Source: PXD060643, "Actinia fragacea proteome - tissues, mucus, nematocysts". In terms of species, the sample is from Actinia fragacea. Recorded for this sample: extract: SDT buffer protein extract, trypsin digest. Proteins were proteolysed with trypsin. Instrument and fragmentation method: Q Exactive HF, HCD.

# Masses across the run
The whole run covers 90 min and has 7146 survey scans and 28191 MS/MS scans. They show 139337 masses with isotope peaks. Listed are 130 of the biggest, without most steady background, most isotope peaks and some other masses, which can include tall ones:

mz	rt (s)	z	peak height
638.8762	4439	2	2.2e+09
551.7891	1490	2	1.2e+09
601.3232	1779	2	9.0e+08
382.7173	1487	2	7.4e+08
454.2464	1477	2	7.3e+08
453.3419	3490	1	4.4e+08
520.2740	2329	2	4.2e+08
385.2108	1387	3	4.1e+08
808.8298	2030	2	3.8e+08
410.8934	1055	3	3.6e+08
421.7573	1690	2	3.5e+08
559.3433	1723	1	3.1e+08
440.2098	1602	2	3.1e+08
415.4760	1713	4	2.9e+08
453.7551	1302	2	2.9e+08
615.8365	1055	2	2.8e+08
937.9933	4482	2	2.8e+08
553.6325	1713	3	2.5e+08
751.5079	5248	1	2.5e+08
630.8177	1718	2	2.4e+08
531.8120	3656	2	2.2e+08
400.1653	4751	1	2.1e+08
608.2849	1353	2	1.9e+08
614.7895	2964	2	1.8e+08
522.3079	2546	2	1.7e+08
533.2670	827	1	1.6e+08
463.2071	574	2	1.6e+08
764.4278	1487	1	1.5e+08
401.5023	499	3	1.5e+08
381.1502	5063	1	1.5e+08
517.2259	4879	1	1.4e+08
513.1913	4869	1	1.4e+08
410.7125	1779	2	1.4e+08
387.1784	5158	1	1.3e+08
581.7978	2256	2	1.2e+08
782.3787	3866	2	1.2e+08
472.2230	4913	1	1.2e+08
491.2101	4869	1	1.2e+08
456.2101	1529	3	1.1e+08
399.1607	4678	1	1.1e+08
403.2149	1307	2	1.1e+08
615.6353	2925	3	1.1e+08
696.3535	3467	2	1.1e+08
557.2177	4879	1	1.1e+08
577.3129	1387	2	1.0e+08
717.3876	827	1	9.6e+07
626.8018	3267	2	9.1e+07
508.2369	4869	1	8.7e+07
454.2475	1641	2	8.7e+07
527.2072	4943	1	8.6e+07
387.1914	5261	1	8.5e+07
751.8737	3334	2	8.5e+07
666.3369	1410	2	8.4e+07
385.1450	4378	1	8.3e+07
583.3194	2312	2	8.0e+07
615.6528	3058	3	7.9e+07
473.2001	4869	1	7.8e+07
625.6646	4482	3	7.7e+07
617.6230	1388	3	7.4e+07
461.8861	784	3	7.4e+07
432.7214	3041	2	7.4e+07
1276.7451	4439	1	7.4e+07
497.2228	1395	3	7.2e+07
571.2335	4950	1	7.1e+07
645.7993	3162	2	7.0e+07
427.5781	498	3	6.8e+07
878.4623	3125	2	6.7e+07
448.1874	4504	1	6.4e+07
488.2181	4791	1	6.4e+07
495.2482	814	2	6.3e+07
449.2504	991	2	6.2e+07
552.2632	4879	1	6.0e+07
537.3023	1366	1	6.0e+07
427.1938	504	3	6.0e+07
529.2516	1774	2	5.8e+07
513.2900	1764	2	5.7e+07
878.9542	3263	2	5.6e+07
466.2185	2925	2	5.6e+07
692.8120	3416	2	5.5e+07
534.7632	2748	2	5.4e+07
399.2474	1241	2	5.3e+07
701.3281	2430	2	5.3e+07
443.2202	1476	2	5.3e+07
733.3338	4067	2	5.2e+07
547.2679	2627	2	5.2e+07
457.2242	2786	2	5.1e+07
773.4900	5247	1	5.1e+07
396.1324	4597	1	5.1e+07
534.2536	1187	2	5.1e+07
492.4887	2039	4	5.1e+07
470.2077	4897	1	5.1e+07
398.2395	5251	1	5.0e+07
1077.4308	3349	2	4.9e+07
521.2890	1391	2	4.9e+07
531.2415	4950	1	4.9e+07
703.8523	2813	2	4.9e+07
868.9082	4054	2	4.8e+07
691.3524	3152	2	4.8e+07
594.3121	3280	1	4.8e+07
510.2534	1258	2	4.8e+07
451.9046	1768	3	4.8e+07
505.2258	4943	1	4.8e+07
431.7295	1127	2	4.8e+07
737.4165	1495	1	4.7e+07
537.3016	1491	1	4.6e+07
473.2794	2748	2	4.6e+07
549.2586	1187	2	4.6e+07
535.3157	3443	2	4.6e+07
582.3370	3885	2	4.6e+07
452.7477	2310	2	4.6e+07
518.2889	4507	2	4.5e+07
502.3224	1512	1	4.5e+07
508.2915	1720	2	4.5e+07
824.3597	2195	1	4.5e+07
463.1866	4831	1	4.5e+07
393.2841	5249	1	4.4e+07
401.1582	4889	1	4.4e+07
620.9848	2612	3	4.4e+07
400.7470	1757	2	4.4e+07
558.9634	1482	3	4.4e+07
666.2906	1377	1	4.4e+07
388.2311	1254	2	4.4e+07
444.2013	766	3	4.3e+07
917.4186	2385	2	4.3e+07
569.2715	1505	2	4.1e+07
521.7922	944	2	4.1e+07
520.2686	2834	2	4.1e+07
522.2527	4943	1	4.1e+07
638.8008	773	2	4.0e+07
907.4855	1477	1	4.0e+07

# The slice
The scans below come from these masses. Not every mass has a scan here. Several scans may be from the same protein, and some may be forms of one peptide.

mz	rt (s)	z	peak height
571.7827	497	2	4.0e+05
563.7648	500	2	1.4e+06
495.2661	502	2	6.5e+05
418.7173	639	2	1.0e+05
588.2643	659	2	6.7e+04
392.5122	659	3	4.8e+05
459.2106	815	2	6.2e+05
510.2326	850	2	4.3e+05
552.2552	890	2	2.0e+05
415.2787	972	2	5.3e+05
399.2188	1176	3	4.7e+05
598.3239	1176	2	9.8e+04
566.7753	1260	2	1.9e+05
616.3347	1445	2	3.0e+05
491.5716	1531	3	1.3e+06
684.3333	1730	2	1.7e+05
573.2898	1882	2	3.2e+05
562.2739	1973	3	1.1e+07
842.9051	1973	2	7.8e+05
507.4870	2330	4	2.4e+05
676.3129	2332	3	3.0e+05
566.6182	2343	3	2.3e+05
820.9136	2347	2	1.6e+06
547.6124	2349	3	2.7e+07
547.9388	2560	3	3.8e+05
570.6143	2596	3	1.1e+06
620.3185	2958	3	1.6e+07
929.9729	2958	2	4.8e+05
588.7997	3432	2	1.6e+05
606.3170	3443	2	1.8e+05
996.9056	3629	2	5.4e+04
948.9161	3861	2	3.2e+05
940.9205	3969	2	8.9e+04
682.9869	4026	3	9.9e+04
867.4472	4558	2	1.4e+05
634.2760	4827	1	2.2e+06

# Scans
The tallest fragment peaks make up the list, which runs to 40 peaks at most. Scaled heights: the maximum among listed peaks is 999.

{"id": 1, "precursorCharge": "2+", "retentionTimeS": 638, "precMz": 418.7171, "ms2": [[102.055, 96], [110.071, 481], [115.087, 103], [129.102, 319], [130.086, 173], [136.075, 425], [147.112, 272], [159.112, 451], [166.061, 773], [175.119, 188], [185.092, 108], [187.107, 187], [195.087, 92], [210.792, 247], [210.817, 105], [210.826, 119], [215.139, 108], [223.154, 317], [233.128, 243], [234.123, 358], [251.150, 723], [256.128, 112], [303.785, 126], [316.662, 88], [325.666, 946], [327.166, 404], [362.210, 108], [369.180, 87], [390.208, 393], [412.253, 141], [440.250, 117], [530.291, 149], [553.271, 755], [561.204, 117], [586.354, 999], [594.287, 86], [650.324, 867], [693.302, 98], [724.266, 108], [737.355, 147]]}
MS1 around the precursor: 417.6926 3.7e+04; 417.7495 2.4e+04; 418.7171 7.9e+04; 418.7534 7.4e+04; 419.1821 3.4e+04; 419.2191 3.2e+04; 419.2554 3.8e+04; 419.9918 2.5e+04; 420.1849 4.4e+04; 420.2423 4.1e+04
Labelled peaks: y1 at 175.119 | y3 at 390.208 | y4 at 553.271 | y5 at 650.324 | y5++ at 325.666 | y6 at 737.355 | y6++ at 369.180 | b2 at 187.107 | y5-H2O++ at 316.662 | a2 at 159.112 | imm(Y) at 136.075
Assignment: VSPYTNR [very likely, 90%]

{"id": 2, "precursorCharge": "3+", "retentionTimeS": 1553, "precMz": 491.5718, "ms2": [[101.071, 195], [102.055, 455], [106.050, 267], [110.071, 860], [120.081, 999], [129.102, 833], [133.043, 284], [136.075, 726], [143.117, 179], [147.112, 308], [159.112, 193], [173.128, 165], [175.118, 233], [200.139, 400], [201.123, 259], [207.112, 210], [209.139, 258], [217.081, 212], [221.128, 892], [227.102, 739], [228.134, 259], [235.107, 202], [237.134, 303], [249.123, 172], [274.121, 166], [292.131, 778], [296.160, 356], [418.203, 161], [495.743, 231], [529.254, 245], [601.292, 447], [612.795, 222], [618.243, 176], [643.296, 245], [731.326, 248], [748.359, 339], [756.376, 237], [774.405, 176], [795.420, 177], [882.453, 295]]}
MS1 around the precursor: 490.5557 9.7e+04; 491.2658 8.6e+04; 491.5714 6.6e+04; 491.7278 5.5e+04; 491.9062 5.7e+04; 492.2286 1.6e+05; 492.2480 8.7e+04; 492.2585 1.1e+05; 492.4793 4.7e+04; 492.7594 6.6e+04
Labelled peaks: y1 at 175.118 | y3 at 418.203 | y6 at 774.405 | y8++ at 495.743 | y10++ at 612.795 | b2 at 249.123 | a2 at 221.128 | imm(E) at 102.055 | imm(F) at 120.081 | imm(Y) at 136.075
Assignment: TFYASEDKLENR [likely, 75%]; or something else [long shot, 25%]

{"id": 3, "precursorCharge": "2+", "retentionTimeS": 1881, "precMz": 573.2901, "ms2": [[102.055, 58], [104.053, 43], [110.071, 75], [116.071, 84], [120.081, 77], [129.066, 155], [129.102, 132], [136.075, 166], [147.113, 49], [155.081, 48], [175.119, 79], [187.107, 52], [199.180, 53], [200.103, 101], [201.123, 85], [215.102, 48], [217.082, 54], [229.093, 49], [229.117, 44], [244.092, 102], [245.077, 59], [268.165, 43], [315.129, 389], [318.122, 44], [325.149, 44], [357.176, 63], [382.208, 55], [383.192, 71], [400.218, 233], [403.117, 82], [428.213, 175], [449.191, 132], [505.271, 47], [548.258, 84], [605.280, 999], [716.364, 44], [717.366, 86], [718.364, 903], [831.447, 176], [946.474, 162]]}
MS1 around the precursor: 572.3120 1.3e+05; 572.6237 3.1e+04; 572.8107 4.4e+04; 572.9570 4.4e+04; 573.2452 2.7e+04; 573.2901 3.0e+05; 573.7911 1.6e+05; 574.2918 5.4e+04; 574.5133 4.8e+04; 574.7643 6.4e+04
Labelled peaks: y1 at 175.119 | y3 at 449.191 | y4 at 548.258 | y5 at 605.280 | y6 at 718.364 | y7 at 831.447 | y8 at 946.474 | b2 at 129.066 | b3 at 200.103 | b4 at 315.129 | b5 at 428.213 | y2-NH3 at 318.122 | a5 at 400.218 | internal-DI-CO at 201.123 | internal-DI at 229.117 | internal-GAD at 244.092 | internal-GADI at 357.176
Assignment: AGADIIGVNC(cam)R [near certain, 99%]

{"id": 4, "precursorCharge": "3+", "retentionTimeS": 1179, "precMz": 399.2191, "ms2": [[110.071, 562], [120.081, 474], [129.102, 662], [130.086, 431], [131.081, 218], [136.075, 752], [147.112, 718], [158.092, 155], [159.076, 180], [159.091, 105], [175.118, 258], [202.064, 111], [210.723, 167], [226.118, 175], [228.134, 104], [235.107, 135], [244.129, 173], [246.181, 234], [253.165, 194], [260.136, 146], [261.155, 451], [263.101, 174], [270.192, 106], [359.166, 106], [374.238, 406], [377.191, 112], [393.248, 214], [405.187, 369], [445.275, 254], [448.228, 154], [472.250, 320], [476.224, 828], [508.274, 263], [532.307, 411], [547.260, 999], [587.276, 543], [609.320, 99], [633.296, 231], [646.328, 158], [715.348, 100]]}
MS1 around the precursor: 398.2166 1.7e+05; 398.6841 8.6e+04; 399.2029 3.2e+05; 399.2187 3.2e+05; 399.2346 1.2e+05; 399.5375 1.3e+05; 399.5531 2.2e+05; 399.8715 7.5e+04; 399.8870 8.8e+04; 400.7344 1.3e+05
Labelled peaks: y1 at 147.112 | y2 at 261.155 | y2++ at 131.081 | y3 at 374.238 | y4 at 445.275 | y5 at 532.307 | y1-H2O at 129.102 | y1-NH3 at 130.086 | y2-NH3 at 244.129 | b4-H2O at 405.187 | b5-H2O at 476.224 | b6-H2O at 547.260 | b7-H2O at 646.328 | a2 at 159.076 | internal-LN at 228.134 | imm(H) at 110.071
Assignment: EGVHAAVSALNK [very likely, 90%]
Likely also present: IRSDDTDFVK/3 at m/z 399.20, with y2 at 246.181 | b2 at 270.192 | y3 at 393.248 | b4 at 472.250 | y4 at 508.274 | b5 at 587.276 | y5 at 609.320

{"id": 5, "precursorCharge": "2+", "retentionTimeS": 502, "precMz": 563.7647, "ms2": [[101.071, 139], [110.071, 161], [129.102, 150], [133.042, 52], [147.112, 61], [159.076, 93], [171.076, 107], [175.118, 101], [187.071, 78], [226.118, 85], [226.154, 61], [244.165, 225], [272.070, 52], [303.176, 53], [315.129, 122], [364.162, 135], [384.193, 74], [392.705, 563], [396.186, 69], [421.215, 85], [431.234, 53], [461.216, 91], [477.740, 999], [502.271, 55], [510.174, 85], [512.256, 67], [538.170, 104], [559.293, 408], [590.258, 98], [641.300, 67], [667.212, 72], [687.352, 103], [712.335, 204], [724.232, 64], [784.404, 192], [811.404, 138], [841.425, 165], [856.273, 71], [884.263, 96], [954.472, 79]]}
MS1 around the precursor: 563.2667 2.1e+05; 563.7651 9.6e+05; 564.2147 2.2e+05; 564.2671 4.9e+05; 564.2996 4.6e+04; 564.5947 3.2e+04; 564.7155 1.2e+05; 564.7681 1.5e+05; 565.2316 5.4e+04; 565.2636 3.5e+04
Labelled peaks: y1 at 175.118 | y3 at 303.176 | y4 at 431.234 | y5 at 502.271 | y6 at 559.293 | y7 at 687.352 | y8 at 784.404 | y8++ at 392.705 | y9 at 841.425 | y9++ at 421.215 | y10 at 954.472 | y10++ at 477.740 | y8-NH3++ at 384.193 | internal-P(ox)G at 171.076 | internal-PQ at 226.118 | internal-P(ox)GPQ at 396.186 | imm(Q) at 101.071
Assignment: GDP(ox)GPQGAQGAR [very likely, 90%]

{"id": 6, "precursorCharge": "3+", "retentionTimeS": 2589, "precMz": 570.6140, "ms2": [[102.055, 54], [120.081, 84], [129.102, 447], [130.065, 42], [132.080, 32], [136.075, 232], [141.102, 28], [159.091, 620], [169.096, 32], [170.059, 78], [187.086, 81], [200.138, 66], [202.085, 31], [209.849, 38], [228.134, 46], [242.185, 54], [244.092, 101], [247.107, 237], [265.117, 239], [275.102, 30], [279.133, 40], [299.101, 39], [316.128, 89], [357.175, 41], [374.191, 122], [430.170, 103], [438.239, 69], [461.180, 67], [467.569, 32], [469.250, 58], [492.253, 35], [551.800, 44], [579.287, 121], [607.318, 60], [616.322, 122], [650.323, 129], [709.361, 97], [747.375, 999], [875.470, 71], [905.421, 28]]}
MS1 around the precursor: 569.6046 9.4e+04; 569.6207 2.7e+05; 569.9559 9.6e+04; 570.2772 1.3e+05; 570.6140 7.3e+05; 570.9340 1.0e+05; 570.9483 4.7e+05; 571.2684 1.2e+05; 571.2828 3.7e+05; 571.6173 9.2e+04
Labelled peaks: y2 at 279.133 | y4 at 492.253 | y5 at 579.287 | y6 at 650.323 | y7 at 747.375 | y7++ at 374.191 | y8 at 875.470 | y8++ at 438.239 | y10++ at 551.800 | y11++ at 616.322 | y12++ at 709.361 | y11-H2O++ at 607.318 | b2-H2O at 275.102 | b3-H2O at 461.180 | a1 at 102.055 | a2 at 265.117 | internal-PA-CO at 141.102 | internal-PA at 169.096 | internal-NL-CO at 200.138 | internal-NL at 228.134 | internal-LK at 242.185 | internal-EN at 244.092 | internal-WE at 316.128 | internal-ENL at 357.175 | internal-WEN at 430.170 | internal-PASGR at 469.250 | imm(Y) at 136.075 | imm(W) at 159.091
Assignment: EYWENLKPASGRPY [near certain, 99%]

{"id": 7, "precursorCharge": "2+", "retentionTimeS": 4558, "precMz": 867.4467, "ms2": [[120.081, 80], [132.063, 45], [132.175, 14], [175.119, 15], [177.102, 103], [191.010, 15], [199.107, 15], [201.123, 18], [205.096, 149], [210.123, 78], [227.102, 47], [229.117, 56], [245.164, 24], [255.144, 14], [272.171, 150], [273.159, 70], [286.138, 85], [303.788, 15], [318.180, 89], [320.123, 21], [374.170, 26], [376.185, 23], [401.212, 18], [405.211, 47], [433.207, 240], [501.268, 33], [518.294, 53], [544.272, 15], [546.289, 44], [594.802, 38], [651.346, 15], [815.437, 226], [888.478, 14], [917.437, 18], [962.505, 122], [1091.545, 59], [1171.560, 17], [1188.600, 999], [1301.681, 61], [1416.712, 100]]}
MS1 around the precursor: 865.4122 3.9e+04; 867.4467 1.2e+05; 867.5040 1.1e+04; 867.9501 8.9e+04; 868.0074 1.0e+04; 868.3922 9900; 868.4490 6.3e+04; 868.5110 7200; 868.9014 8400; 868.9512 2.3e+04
Labelled peaks: y1 at 175.119 | y2 at 272.171 | y3 at 401.212 | y7 at 815.437 | y8 at 962.505 | y9 at 1091.545 | y10 at 1188.600 | y10++ at 594.802 | y11 at 1301.681 | y11++ at 651.346 | y12 at 1416.712 | b2 at 205.096 | b3 at 318.180 | b4 at 433.207 | b5 at 546.289 | y2-NH3 at 255.144 | a2 at 177.102 | a4 at 405.211 | a5 at 518.294 | internal-PE-CO at 199.107 | internal-ID-CO at 201.123 | internal-PE at 227.102 | internal-ID at 229.117 | internal-PEF at 374.170 | internal-FID at 376.185 | internal-PFGLE at 544.272 | imm(F) at 120.081
Assignment: GFIDLPEFPFGLEPR [near certain, 99%]

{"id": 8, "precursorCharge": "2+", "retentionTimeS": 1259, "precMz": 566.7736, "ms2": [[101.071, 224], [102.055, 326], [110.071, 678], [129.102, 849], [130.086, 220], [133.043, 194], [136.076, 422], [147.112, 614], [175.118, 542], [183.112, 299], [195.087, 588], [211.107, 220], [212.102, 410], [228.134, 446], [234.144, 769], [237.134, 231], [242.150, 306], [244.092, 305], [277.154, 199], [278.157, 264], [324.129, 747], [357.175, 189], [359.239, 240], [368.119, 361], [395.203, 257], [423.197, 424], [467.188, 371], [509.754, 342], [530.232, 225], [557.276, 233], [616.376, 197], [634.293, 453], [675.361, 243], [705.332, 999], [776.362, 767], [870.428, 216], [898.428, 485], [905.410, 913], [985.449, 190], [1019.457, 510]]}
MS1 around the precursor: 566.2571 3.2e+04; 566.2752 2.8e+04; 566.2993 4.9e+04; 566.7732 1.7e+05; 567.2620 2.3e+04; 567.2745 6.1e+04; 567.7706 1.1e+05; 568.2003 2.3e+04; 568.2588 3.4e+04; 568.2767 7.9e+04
Labelled peaks: y1 at 175.118 | y3 at 359.239 | y5 at 634.293 | y6 at 705.332 | y7 at 776.362 | y8 at 905.410 | y9 at 1019.457 | b2 at 228.134 | b3 at 357.175 | b2-NH3 at 211.107 | imm(E) at 102.055 | imm(C(cam)) at 133.043
Assignment: INEAAC(cam)DIAR [near certain, 99%]

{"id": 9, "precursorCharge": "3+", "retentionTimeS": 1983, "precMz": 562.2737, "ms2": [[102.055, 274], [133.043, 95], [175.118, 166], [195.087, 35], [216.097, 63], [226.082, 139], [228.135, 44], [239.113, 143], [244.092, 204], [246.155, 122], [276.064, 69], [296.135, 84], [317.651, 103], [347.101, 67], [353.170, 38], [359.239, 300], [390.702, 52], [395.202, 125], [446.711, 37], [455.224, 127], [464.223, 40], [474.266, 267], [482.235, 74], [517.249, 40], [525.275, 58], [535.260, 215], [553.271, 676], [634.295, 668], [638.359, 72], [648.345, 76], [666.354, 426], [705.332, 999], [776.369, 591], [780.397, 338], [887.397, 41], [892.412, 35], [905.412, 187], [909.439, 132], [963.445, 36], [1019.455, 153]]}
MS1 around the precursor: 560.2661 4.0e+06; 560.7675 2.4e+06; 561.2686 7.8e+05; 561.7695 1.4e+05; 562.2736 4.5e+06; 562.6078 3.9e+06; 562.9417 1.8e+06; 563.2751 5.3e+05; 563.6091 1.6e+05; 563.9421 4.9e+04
Against scan 8, this peptide measures about 552.27 Da heavier. Shared peaks include that scan's y1, y3, y5, y6, y7, y8 and y9. Shifted by that mass: that scan's b2 to 780.397 (b8 here), b3 to 909.439 (b9 here).
Labelled peaks: y1 at 175.118 | y2 at 246.155 | y3 at 359.239 | y4 at 474.266 | y5 at 634.295 | y5++ at 317.651 | y6 at 705.332 | y6++ at 353.170 | y7 at 776.369 | y8 at 905.412 | y9 at 1019.455 | b2 at 239.113 | b3 at 296.135 | b4 at 395.202 | b5 at 482.235 | b6 at 553.271 | b7 at 666.354 | b8 at 780.397 | b8++ at 390.702 | b9 at 909.439 | b9++ at 455.224 | y8-H2O at 887.397 | b5-H2O at 464.223 | b6-H2O at 535.260 | b7-H2O at 648.345 | b9-NH3 at 892.412 | b9-NH3++ at 446.711 | b10-NH3 at 963.445 | a6 at 525.275 | a7 at 638.359 | internal-HG at 195.087 | internal-NE-CO at 216.097 | internal-NE-H2O at 226.082 | internal-IN at 228.135 | internal-NE at 244.092 | internal-C(cam)D at 276.064 | internal-AC(cam)D at 347.101 | imm(E) at 102.055 | imm(C(cam)) at 133.043
Assignment: THGVSAINEAAC(cam)DIAR [near certain, 99%]

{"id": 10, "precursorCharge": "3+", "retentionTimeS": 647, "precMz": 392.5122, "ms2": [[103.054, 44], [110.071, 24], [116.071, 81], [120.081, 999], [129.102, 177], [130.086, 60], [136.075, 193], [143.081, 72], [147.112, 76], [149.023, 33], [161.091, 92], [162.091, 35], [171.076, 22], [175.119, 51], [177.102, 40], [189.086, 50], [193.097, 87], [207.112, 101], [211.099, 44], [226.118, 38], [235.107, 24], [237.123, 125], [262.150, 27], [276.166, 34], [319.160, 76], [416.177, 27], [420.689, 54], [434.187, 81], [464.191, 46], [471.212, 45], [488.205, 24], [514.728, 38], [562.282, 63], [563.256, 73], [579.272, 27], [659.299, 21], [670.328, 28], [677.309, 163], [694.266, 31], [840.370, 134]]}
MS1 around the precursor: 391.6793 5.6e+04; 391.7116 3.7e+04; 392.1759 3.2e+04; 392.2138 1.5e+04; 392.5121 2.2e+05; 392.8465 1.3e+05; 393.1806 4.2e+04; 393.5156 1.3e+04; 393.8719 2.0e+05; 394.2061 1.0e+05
Labelled peaks: y1 at 147.112 | y3 at 319.160 | y4 at 434.187 | y5 at 562.282 | y6 at 677.309 | y7 at 840.370 | y7++ at 420.689 | y8++ at 471.212 | y9++ at 514.728 | b2 at 235.107 | y1-H2O at 129.102 | y1-NH3 at 130.086 | y4-H2O at 416.177 | y6-H2O at 659.299 | a2 at 207.112 | internal-ST-CO at 161.091 | internal-ST-H2O at 171.076 | internal-ST at 189.086 | imm(F) at 120.081 | imm(Y) at 136.075
Assignment: FSTYDKDGDK [near certain, 99%]

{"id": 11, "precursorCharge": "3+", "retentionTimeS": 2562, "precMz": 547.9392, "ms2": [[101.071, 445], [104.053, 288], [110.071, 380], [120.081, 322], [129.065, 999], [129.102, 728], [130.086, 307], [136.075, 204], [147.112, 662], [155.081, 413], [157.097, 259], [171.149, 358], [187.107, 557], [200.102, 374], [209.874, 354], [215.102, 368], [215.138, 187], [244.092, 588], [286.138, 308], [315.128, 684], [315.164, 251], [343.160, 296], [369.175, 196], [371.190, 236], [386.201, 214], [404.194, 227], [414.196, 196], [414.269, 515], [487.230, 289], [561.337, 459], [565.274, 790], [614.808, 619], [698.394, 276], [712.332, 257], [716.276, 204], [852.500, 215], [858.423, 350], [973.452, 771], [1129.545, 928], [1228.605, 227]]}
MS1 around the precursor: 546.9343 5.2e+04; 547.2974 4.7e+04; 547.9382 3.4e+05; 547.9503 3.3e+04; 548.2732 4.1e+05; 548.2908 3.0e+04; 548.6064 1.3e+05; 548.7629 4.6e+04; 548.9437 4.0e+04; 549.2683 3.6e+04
Labelled peaks: y1 at 147.112 | y4 at 414.269 | y5 at 561.337 | y6 at 698.394 | y7 at 858.423 | y8 at 973.452 | y8++ at 487.230 | y10 at 1129.545 | y10++ at 565.274 | y11 at 1228.605 | y11++ at 614.808 | b2 at 129.065 | b3 at 200.102 | b4 at 315.128 | b5 at 414.196 | y1-H2O at 129.102 | y1-NH3 at 130.086 | a2 at 101.071 | a5 at 386.201 | internal-GP at 155.081 | internal-VG at 157.097 | internal-DV-CO at 187.107 | internal-DV at 215.102 | internal-GAD at 244.092 | internal-ADV at 286.138 | internal-GADV at 343.160 | internal-DVVG at 371.190 | imm(H) at 110.071 | imm(F) at 120.081
Assignment: AGADVVGVN(deam)C(cam)HFGPIK [near certain, 99%]

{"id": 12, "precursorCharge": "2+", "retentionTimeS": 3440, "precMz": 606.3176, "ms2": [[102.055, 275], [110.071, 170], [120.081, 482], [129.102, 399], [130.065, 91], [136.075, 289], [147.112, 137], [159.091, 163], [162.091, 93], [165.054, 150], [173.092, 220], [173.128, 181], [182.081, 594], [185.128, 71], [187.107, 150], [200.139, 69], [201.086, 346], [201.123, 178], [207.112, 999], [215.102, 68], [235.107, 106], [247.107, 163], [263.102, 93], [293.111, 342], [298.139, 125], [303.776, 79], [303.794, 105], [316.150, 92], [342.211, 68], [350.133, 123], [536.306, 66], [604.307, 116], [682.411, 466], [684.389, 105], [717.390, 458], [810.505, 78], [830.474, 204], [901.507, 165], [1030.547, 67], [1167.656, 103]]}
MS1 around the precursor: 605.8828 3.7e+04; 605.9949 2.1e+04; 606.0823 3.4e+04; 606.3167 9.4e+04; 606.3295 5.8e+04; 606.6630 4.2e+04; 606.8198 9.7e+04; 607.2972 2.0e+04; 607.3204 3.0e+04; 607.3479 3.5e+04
Labelled peaks: y1 at 182.081 | b3 at 342.211 | b5 at 604.307 | b6 at 717.390 | b7 at 830.474 | b8 at 901.507 | b9 at 1030.547 | y2-H2O at 293.111 | imm(E) at 102.055 | imm(F) at 120.081 | imm(Y) at 136.075
Assignment: KNVDFLIAEY [near certain, 99%]

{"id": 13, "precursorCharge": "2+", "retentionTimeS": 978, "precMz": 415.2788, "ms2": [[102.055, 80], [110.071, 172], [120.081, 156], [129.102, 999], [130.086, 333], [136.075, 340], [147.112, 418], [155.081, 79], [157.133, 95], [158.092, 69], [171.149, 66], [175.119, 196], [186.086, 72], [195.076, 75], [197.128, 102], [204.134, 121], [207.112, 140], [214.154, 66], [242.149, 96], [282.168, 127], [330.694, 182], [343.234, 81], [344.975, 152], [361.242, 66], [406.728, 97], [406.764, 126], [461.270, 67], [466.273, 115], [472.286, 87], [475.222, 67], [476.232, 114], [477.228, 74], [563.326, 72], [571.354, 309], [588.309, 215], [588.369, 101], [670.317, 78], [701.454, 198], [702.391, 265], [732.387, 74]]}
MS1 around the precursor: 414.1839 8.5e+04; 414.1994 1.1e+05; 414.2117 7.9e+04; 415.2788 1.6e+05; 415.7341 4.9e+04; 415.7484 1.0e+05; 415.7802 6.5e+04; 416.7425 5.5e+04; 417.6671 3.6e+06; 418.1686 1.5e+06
Labelled peaks: y1 at 147.112 | y3 at 361.242 | y5 at 588.369 | y6 at 701.454 | y1-H2O at 129.102 | y1-NH3 at 130.086 | y3-H2O at 343.234 | y5-NH3 at 571.354 | precursor-NH3++ at 406.764
Assignment: KLQVTLK [very likely, 85%]; or KLEAKLK [long shot, 5%]

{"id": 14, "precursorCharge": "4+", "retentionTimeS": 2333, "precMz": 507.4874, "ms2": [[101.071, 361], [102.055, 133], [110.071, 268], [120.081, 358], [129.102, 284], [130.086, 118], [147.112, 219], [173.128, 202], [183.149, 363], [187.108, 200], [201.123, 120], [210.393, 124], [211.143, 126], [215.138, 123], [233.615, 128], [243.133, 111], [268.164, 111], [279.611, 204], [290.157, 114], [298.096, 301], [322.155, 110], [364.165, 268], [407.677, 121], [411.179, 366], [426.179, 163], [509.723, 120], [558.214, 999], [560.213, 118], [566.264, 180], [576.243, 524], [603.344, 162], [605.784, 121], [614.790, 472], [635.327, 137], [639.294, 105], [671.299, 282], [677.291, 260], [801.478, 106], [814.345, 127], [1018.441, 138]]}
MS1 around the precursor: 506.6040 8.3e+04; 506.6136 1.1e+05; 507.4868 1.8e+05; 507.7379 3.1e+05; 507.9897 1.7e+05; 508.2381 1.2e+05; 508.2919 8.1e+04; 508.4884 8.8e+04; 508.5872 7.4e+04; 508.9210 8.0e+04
Labelled peaks: y1 at 147.112 | y3 at 364.165 | y5 at 576.243 | y6 at 677.291 | y7 at 814.345 | y7++ at 407.677 | b2 at 298.096 | b3 at 411.179 | y1-H2O at 129.102 | y1-NH3 at 130.086 | y2-NH3 at 187.108 | internal-PLG at 268.164 | imm(Q) at 101.071 | imm(H) at 110.071
Assignment: C(cam)HLMIQPLGYHTPDC(cam)GK [very likely, 90%]

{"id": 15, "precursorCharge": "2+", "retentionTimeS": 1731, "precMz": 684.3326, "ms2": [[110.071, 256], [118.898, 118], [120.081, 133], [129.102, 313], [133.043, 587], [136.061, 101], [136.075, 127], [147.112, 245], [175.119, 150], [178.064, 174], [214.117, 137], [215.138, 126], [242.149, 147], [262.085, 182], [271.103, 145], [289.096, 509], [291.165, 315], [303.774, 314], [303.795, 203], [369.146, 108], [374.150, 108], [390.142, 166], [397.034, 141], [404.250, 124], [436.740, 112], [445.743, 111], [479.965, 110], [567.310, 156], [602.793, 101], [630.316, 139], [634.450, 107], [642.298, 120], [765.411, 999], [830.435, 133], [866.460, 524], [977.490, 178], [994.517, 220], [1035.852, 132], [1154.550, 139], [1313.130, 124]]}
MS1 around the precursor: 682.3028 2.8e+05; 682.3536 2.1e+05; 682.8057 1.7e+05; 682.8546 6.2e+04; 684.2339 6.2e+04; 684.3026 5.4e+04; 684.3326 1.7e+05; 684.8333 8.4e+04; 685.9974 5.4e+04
Labelled peaks: y1 at 147.112 | y3 at 291.165 | y4 at 404.250 | y5 at 567.310 | y7 at 765.411 | y8 at 866.460 | y9 at 994.517 | y10 at 1154.550 | b3 at 214.117 | b4 at 374.150 | y1-H2O at 129.102 | y9-NH3 at 977.490 | internal-C(cam)QT at 390.142 | imm(C(cam)) at 133.043 | imm(Y) at 136.075
Assignment: GGVC(cam)QTPTYLSGK [near certain, 99%]

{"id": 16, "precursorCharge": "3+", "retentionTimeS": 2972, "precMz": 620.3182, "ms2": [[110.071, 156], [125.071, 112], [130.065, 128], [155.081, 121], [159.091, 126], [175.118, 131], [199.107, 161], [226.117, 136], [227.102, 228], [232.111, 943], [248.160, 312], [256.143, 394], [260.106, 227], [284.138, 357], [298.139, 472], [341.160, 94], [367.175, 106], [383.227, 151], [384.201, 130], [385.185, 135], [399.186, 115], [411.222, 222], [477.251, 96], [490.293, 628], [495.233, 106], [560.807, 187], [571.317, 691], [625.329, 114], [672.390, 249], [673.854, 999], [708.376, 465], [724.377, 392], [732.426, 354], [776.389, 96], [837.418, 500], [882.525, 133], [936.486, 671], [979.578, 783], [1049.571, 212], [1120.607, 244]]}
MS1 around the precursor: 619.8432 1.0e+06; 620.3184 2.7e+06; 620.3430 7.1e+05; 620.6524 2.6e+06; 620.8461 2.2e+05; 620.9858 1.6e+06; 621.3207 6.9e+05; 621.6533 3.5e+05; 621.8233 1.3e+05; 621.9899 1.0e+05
Labelled peaks: y1 at 175.118 | y5 at 571.317 | y6 at 708.376 | y7 at 837.418 | y8 at 936.486 | y9 at 1049.571 | y10 at 1120.607 | y10++ at 560.807 | y11++ at 625.329 | y12++ at 673.854 | y13++ at 724.377 | b3 at 226.117 | b5-H2O at 495.233 | internal-GP at 155.081 | internal-TP at 199.107 | internal-PE at 227.102 | internal-PW-CO at 256.143 | internal-PW at 284.138 | internal-PEA at 298.139 | internal-GPW at 341.160 | internal-PWT-H2O at 367.175 | internal-PWT at 385.185 | internal-TPEA at 399.186 | internal-PEAI at 411.222 | imm(H) at 110.071 | imm(W) at 159.091
Assignment: AGPWTPEAIVEHPEAVR [near certain, 99%]

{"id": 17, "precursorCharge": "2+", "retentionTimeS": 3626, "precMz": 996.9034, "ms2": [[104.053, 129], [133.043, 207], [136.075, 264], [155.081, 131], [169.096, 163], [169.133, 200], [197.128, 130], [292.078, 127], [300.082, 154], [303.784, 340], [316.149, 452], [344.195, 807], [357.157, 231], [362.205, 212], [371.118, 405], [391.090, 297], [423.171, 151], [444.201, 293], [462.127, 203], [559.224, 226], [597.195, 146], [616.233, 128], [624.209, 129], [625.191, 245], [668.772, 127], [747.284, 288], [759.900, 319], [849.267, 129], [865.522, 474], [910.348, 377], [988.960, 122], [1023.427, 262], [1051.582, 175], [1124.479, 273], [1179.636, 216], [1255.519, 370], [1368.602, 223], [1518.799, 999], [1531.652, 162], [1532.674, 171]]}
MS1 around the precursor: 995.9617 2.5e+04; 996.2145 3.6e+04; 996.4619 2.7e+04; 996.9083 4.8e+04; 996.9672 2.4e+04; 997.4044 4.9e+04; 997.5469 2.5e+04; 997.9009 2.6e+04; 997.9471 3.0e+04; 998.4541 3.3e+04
Labelled peaks: y3 at 444.201 | y4 at 559.224 | y6 at 747.284 | y7 at 910.348 | y8 at 1023.427 | y9 at 1124.479 | y10 at 1255.519 | y11 at 1368.602 | y12 at 1531.652 | b3 at 391.090 | b4 at 462.127 | b5 at 625.191 | a5 at 597.195 | imm(M) at 104.053 | imm(C(cam)) at 133.043 | imm(Y) at 136.075
Assignment: DDC(cam)AYLMTLYGMDHC(cam)K [likely, 75%]; or something else [long shot, 25%]

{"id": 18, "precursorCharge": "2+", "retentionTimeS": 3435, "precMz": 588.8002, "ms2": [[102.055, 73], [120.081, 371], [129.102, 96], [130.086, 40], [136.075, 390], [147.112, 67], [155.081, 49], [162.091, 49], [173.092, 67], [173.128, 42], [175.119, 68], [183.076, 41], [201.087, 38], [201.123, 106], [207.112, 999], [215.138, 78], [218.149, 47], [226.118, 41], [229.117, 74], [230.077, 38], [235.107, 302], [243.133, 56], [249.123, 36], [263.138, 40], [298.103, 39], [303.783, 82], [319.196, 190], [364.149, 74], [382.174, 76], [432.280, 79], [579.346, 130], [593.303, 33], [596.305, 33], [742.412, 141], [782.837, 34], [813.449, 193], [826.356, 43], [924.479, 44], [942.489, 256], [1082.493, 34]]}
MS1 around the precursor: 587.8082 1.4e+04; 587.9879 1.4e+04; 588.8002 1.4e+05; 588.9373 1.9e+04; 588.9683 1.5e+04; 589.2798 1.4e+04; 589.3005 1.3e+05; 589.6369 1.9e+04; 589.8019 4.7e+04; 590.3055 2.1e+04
Labelled peaks: y1 at 147.112 | y2 at 218.149 | y3 at 319.196 | y4 at 432.280 | y5 at 579.346 | y6 at 742.412 | y7 at 813.449 | y8 at 942.489 | b2 at 235.107 | b3 at 364.149 | y1-H2O at 129.102 | y1-NH3 at 130.086 | y2-NH3 at 201.123 | y8-H2O at 924.479 | a2 at 207.112 | internal-TA-H2O at 155.081 | internal-TA at 173.092 | internal-EA-H2O at 183.076 | internal-EA at 201.087 | internal-LT at 215.138 | internal-AYF at 382.174 | imm(E) at 102.055 | imm(F) at 120.081 | imm(Y) at 136.075
Assignment: SFEAYFLTAK [near certain, 99%]

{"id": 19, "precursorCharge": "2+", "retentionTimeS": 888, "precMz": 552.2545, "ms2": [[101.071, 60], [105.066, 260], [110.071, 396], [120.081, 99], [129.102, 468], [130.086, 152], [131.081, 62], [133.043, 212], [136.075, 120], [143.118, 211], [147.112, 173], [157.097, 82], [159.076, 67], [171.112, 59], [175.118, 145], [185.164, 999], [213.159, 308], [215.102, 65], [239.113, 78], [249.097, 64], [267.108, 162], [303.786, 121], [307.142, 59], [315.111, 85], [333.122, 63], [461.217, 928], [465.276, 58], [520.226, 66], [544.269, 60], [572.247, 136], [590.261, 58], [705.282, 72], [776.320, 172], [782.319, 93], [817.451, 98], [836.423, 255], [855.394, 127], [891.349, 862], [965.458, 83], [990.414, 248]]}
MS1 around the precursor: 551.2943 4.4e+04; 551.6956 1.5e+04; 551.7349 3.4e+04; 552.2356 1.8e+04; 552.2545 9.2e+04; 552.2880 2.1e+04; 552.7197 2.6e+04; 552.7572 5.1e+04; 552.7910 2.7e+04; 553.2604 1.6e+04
Labelled peaks: y1 at 147.112 | y2 at 307.142 | y4 at 461.217 | y5 at 590.261 | y6 at 705.282 | y7 at 776.320 | y8 at 891.349 | y9 at 990.414 | b2 at 213.159 | y1-H2O at 129.102 | y1-NH3 at 130.086 | y5-H2O at 572.247 | a2 at 185.164 | internal-VD at 215.102 | internal-PGC(cam) at 315.111 | imm(C(cam)) at 133.043
Assignment: IVDADEPGC(cam)K [near certain, 99%]

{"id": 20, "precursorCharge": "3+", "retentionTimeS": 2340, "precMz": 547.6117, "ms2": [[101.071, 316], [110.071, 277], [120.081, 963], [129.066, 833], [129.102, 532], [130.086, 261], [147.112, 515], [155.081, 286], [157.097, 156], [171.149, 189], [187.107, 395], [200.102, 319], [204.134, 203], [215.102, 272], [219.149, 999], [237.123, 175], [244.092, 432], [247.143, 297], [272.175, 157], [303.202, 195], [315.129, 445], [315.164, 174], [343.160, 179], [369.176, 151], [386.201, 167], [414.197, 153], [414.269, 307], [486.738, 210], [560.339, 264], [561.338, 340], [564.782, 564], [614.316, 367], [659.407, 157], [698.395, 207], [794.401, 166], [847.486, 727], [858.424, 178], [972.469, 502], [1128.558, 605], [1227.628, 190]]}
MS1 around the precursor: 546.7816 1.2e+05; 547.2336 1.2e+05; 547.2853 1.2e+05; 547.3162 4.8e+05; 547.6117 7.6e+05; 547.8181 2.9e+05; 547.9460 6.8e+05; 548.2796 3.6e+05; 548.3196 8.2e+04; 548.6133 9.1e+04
Relative to scan 11, this peptide measures about 0.98 Da lighter. Recurring here: scan 11's b3, b4, b5, y1, y4, y5, y6 and y7. Shifted by that mass, divided by the ion's charge: that scan's y8 to 972.469, y8++ to 486.738, y10 to 1128.558, y10++ to 564.782, y11 to 1227.628.
Labelled peaks: y1 at 147.112 | y4 at 414.269 | y5 at 561.338 | y6 at 698.395 | y7 at 858.424 | y8 at 972.469 | y8++ at 486.738 | y10 at 1128.558 | y10++ at 564.782 | y11 at 1227.628 | y11++ at 614.316 | b2 at 129.066 | b3 at 200.102 | b4 at 315.129 | b5 at 414.197 | y1-H2O at 129.102 | y1-NH3 at 130.086 | a2 at 101.071 | a5 at 386.201 | internal-GP at 155.081 | internal-VG at 157.097 | internal-DV-CO at 187.107 | internal-DV at 215.102 | internal-GAD at 244.092 | internal-GADV at 343.160 | imm(H) at 110.071 | imm(F) at 120.081
Assignment: AGADVVGVNC(cam)HFGPIK [near certain, 99%]

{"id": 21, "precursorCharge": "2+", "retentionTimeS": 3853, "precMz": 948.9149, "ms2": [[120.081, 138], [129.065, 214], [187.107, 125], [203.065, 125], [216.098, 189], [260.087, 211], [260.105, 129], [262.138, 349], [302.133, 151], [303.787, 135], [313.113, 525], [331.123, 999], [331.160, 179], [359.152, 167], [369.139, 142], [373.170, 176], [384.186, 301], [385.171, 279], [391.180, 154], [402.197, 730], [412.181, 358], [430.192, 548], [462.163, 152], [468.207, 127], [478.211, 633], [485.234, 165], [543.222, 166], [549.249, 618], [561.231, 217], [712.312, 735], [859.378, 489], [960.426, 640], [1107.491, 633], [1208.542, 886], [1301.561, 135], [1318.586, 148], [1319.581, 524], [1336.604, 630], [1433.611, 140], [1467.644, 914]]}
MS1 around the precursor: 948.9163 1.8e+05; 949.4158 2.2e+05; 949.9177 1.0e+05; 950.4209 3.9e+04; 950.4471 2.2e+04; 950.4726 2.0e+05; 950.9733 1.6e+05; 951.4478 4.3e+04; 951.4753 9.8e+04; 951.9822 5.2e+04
Labelled peaks: y2 at 262.138 | y3 at 391.180 | y4 at 478.211 | y5 at 549.249 | y6 at 712.312 | y7 at 859.378 | y8 at 960.426 | y9 at 1107.491 | y10 at 1208.542 | y11 at 1336.604 | b2 at 129.065 | b6 at 561.231 | y3-H2O at 373.170 | y11-H2O at 1318.586 | y11-NH3 at 1319.581 | b6-H2O at 543.222 | imm(F) at 120.081
Assignment: AGADVM(ox)QTFTFYASEDK [very likely, 95%]

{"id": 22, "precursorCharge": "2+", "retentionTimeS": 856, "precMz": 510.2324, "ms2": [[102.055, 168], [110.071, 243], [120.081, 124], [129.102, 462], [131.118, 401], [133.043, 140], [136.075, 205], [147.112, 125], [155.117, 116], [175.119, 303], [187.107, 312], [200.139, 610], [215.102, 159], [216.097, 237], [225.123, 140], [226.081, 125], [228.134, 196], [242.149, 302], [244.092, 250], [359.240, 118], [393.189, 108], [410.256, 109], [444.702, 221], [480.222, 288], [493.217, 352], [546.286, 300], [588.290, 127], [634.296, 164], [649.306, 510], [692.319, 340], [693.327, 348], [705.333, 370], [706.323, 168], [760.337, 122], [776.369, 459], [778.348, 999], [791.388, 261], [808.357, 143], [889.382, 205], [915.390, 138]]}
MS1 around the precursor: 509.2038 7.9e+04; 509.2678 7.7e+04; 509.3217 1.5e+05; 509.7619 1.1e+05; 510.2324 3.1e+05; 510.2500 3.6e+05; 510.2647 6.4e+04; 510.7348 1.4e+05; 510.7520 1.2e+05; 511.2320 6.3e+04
Compared with scan 8, this peptide measures about 113.08 Da lighter. Recurring here: that scan's y1, y3, y5, y6 and y7. Moved by the same mass: scan 8's b3 to 244.092 (b2 here).
Labelled peaks: y1 at 175.119 | y3 at 359.240 | y5 at 634.296 | y6 at 705.333 | y7 at 776.369 | b2 at 244.092 | b2-H2O at 226.081 | a2 at 216.097 | imm(E) at 102.055 | imm(C(cam)) at 133.043
Assignment: NEAAC(cam)DIAR [near certain, 99%]

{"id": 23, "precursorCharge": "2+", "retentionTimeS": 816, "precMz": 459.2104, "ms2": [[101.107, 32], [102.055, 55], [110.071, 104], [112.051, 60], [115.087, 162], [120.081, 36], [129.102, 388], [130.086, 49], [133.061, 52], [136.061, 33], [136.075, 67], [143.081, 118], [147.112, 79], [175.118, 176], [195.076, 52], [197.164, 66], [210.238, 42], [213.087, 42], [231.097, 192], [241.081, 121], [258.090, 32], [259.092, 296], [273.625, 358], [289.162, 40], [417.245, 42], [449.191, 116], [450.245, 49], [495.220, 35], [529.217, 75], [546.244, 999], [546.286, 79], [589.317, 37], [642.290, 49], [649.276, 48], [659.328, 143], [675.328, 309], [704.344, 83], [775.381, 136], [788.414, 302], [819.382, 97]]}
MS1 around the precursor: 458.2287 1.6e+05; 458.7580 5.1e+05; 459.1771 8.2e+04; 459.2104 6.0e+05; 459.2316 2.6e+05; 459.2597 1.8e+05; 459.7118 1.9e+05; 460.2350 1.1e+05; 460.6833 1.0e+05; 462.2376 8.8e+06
Labelled peaks: y1 at 175.118 | y2 at 289.162 | y3 at 449.191 | y4 at 546.244 | y4++ at 273.625 | y5 at 659.328 | b2 at 259.092 | y4-NH3 at 529.217 | b2-H2O at 241.081 | a1 at 102.055 | a2 at 231.097 | internal-PC(cam) at 258.090
Assignment: EEIPC(cam)NR [near certain, 99%]

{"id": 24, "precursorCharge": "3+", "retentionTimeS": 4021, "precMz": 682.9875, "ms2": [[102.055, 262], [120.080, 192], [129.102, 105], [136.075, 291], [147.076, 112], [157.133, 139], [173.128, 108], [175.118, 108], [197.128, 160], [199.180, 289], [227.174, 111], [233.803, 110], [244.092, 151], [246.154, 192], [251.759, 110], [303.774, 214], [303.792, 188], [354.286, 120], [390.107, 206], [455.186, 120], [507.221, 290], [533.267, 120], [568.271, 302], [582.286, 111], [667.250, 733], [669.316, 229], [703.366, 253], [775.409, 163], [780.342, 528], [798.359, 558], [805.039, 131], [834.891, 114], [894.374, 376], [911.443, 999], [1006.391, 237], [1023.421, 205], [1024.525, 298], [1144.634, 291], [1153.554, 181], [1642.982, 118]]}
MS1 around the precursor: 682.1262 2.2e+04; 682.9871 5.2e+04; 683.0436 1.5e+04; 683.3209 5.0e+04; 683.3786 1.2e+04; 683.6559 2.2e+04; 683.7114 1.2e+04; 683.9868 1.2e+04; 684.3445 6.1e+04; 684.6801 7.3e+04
Labelled peaks: y4 at 507.221 | y5 at 667.250 | y7 at 894.374 | y8 at 1023.421 | b4 at 455.186 | b5 at 568.271 | b6 at 669.316 | b7 at 798.359 | b8 at 911.443 | b9 at 1024.525 | y1-H2O at 129.102 | y8-NH3 at 1006.391 | internal-LL-CO at 199.180 | internal-LL at 227.174 | internal-EN at 244.092 | internal-C(cam)DN at 390.107 | imm(E) at 102.055
Assignment: SETHLTELLENIC(cam)DNMK [near certain, 99%]

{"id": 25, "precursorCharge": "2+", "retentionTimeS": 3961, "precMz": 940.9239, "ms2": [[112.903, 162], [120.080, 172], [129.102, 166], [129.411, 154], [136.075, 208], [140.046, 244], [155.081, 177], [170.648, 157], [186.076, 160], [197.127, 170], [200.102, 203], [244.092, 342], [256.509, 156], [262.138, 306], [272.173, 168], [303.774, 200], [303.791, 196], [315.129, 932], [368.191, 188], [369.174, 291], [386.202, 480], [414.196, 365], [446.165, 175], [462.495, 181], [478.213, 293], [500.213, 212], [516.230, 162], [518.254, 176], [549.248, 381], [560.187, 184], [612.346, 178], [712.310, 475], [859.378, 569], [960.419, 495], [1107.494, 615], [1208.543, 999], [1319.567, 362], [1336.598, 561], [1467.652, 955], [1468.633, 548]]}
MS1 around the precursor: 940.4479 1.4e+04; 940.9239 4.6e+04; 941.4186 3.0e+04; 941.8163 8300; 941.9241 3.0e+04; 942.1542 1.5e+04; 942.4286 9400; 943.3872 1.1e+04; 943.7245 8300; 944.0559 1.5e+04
Against scan 21, the neutral mass is about 15.98 Da lighter. Shared peaks include that scan's y4, y5, y6, y7, y8, y9, y10 and y11.
Labelled peaks: y2 at 262.138 | y4 at 478.213 | y5 at 549.248 | y6 at 712.310 | y7 at 859.378 | y8 at 960.419 | y9 at 1107.494 | y10 at 1208.543 | y11 at 1336.598 | b3 at 200.102 | b4 at 315.129 | b5 at 414.196 | y1-H2O at 129.102 | y11-NH3 at 1319.567 | a5 at 386.202 | internal-GAD at 244.092 | imm(F) at 120.080 | imm(Y) at 136.075
Assignment: AGADVMQTFTFYASEDK [near certain, 99%]

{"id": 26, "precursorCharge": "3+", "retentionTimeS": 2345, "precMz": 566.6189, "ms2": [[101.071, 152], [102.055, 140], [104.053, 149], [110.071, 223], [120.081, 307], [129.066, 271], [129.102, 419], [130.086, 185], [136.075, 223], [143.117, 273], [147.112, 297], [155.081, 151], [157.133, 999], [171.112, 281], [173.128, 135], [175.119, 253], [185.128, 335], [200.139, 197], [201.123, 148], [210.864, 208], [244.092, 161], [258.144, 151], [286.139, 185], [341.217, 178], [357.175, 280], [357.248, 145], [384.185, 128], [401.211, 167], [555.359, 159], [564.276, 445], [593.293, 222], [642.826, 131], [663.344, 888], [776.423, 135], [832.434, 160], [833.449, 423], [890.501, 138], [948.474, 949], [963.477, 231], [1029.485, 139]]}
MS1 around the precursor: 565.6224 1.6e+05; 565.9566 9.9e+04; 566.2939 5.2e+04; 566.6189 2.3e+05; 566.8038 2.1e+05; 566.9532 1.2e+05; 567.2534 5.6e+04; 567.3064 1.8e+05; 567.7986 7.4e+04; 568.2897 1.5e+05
Labelled peaks: y1 at 147.112 | y3 at 357.248 | y8 at 1029.485 | y10++ at 593.293 | y11++ at 642.826 | b2 at 129.066 | y1-H2O at 129.102 | y1-NH3 at 130.086 | a2 at 101.071 | imm(H) at 110.071 | imm(F) at 120.081
Assignment: AGADVVGVNC(cam)H(cam)FGPIK [long shot, 35%]; or something else [likely, 65%]

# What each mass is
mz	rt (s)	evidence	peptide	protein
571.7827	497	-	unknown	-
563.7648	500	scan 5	GDP(ox)GPQGAQGAR	Collagen alpha-1(I) chain-like (A0A6P8J9T5)
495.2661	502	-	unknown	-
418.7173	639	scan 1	VSPYTNR	dCMP deaminase (A0A6P8H1R2)
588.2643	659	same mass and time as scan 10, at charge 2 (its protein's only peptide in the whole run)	FSTYDKDGDK	Uncharacterized protein LOC116294288 (A0A6P8HYH3) (rests on one peptide)
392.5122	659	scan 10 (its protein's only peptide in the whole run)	FSTYDKDGDK	Uncharacterized protein LOC116294288 (A0A6P8HYH3) (rests on one peptide)
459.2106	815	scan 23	EEIPC(cam)NR	Uncharacterized protein LOC116304236 (A0A6P8ISD3)
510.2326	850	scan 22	NEAAC(cam)DIAR	Betaine--homocysteine S-methyltransferase 1-like (A0A6P8HSE7)
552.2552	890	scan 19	IVDADEPGC(cam)K	Uncharacterized protein LOC116291200 (A0A6P8HNJ6)
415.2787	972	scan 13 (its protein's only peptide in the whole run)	KLQVTLK	Uncharacterized protein LOC116305648 (A0A6P8IWH0) (rests on one peptide)
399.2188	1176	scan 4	EGVHAAVSALNK	dCMP deaminase (A0A6P8H1R2)
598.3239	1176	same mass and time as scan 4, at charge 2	EGVHAAVSALNK	dCMP deaminase (A0A6P8H1R2)
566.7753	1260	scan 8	INEAAC(cam)DIAR	Betaine--homocysteine S-methyltransferase 1-like (A0A6P8HSE7)
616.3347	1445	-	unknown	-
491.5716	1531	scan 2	TFYASEDKLENR (uncertain)	Betaine--homocysteine S-methyltransferase 1-like (A0A6P8HSE7), if the peptide is right
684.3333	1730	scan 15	GGVC(cam)QTPTYLSGK	Betaine--homocysteine S-methyltransferase 1-like (A0A6P8HSE7)
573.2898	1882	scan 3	AGADIIGVNC(cam)R	a variant or close relative of Betaine--homocysteine S-methyltransferase 1-like (A0A6P8HSE7)
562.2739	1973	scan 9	THGVSAINEAAC(cam)DIAR	Betaine--homocysteine S-methyltransferase 1-like (A0A6P8HSE7)
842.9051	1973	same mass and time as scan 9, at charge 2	THGVSAINEAAC(cam)DIAR	Betaine--homocysteine S-methyltransferase 1-like (A0A6P8HSE7)
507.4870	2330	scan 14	C(cam)HLMIQPLGYHTPDC(cam)GK	Betaine--homocysteine S-methyltransferase 1-like (A0A6P8HSE7)
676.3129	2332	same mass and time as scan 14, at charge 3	C(cam)HLMIQPLGYHTPDC(cam)GK	Betaine--homocysteine S-methyltransferase 1-like (A0A6P8HSE7)
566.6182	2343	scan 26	AGADVVGVNC(cam)H(cam)FGPIK (only a guess)	Betaine--homocysteine S-methyltransferase 1-like (A0A6P8HSE7), if the peptide is right
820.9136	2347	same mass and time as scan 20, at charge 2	AGADVVGVNC(cam)HFGPIK	Betaine--homocysteine S-methyltransferase 1-like (A0A6P8HSE7)
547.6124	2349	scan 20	AGADVVGVNC(cam)HFGPIK	Betaine--homocysteine S-methyltransferase 1-like (A0A6P8HSE7)
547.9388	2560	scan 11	AGADVVGVN(deam)C(cam)HFGPIK	Betaine--homocysteine S-methyltransferase 1-like (A0A6P8HSE7)
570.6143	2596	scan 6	EYWENLKPASGRPY	Betaine--homocysteine S-methyltransferase 1-like (A0A6P8HSE7)
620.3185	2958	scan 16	AGPWTPEAIVEHPEAVR	Betaine--homocysteine S-methyltransferase 1-like (A0A6P8HSE7)
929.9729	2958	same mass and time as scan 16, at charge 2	AGPWTPEAIVEHPEAVR	Betaine--homocysteine S-methyltransferase 1-like (A0A6P8HSE7)
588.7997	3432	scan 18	SFEAYFLTAK	Lysosome-associated membrane glycoprotein 5 (A0A6P8HQ03)
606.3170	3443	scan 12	KNVDFLIAEY	Betaine--homocysteine S-methyltransferase 1-like (A0A6P8HSE7)
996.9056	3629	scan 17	DDC(cam)AYLMTLYGMDHC(cam)K (uncertain)	-
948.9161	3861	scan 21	AGADVM(ox)QTFTFYASEDK	Betaine--homocysteine S-methyltransferase 1-like (A0A6P8HSE7)
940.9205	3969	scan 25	AGADVMQTFTFYASEDK	Betaine--homocysteine S-methyltransferase 1-like (A0A6P8HSE7)
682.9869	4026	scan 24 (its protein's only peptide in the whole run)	SETHLTELLENIC(cam)DNMK	Protein canopy homolog 2-like (A0A6P8I3I7) (rests on one peptide)
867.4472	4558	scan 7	GFIDLPEFPFGLEPR	Betaine--homocysteine S-methyltransferase 1-like (A0A6P8HSE7)
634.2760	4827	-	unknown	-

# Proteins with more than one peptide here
- Scans 1 and 4: 2 peptides of dCMP deaminase (LOC116286849, A0A6P8H1R2, Actinia tenebrosa). These scans cover residues 89-100 and 181-187 of its 491 residues.
- Scans 3, 6, 7, 8, 9, 11, 12, 14, 15, 16, 20, 21, 22 and 25: 12 peptides of Betaine--homocysteine S-methyltransferase 1-like (LOC116294619, A0A6P8HSE7, Actinia tenebrosa) or of its close relatives. Scans 2 and 26 may belong here too.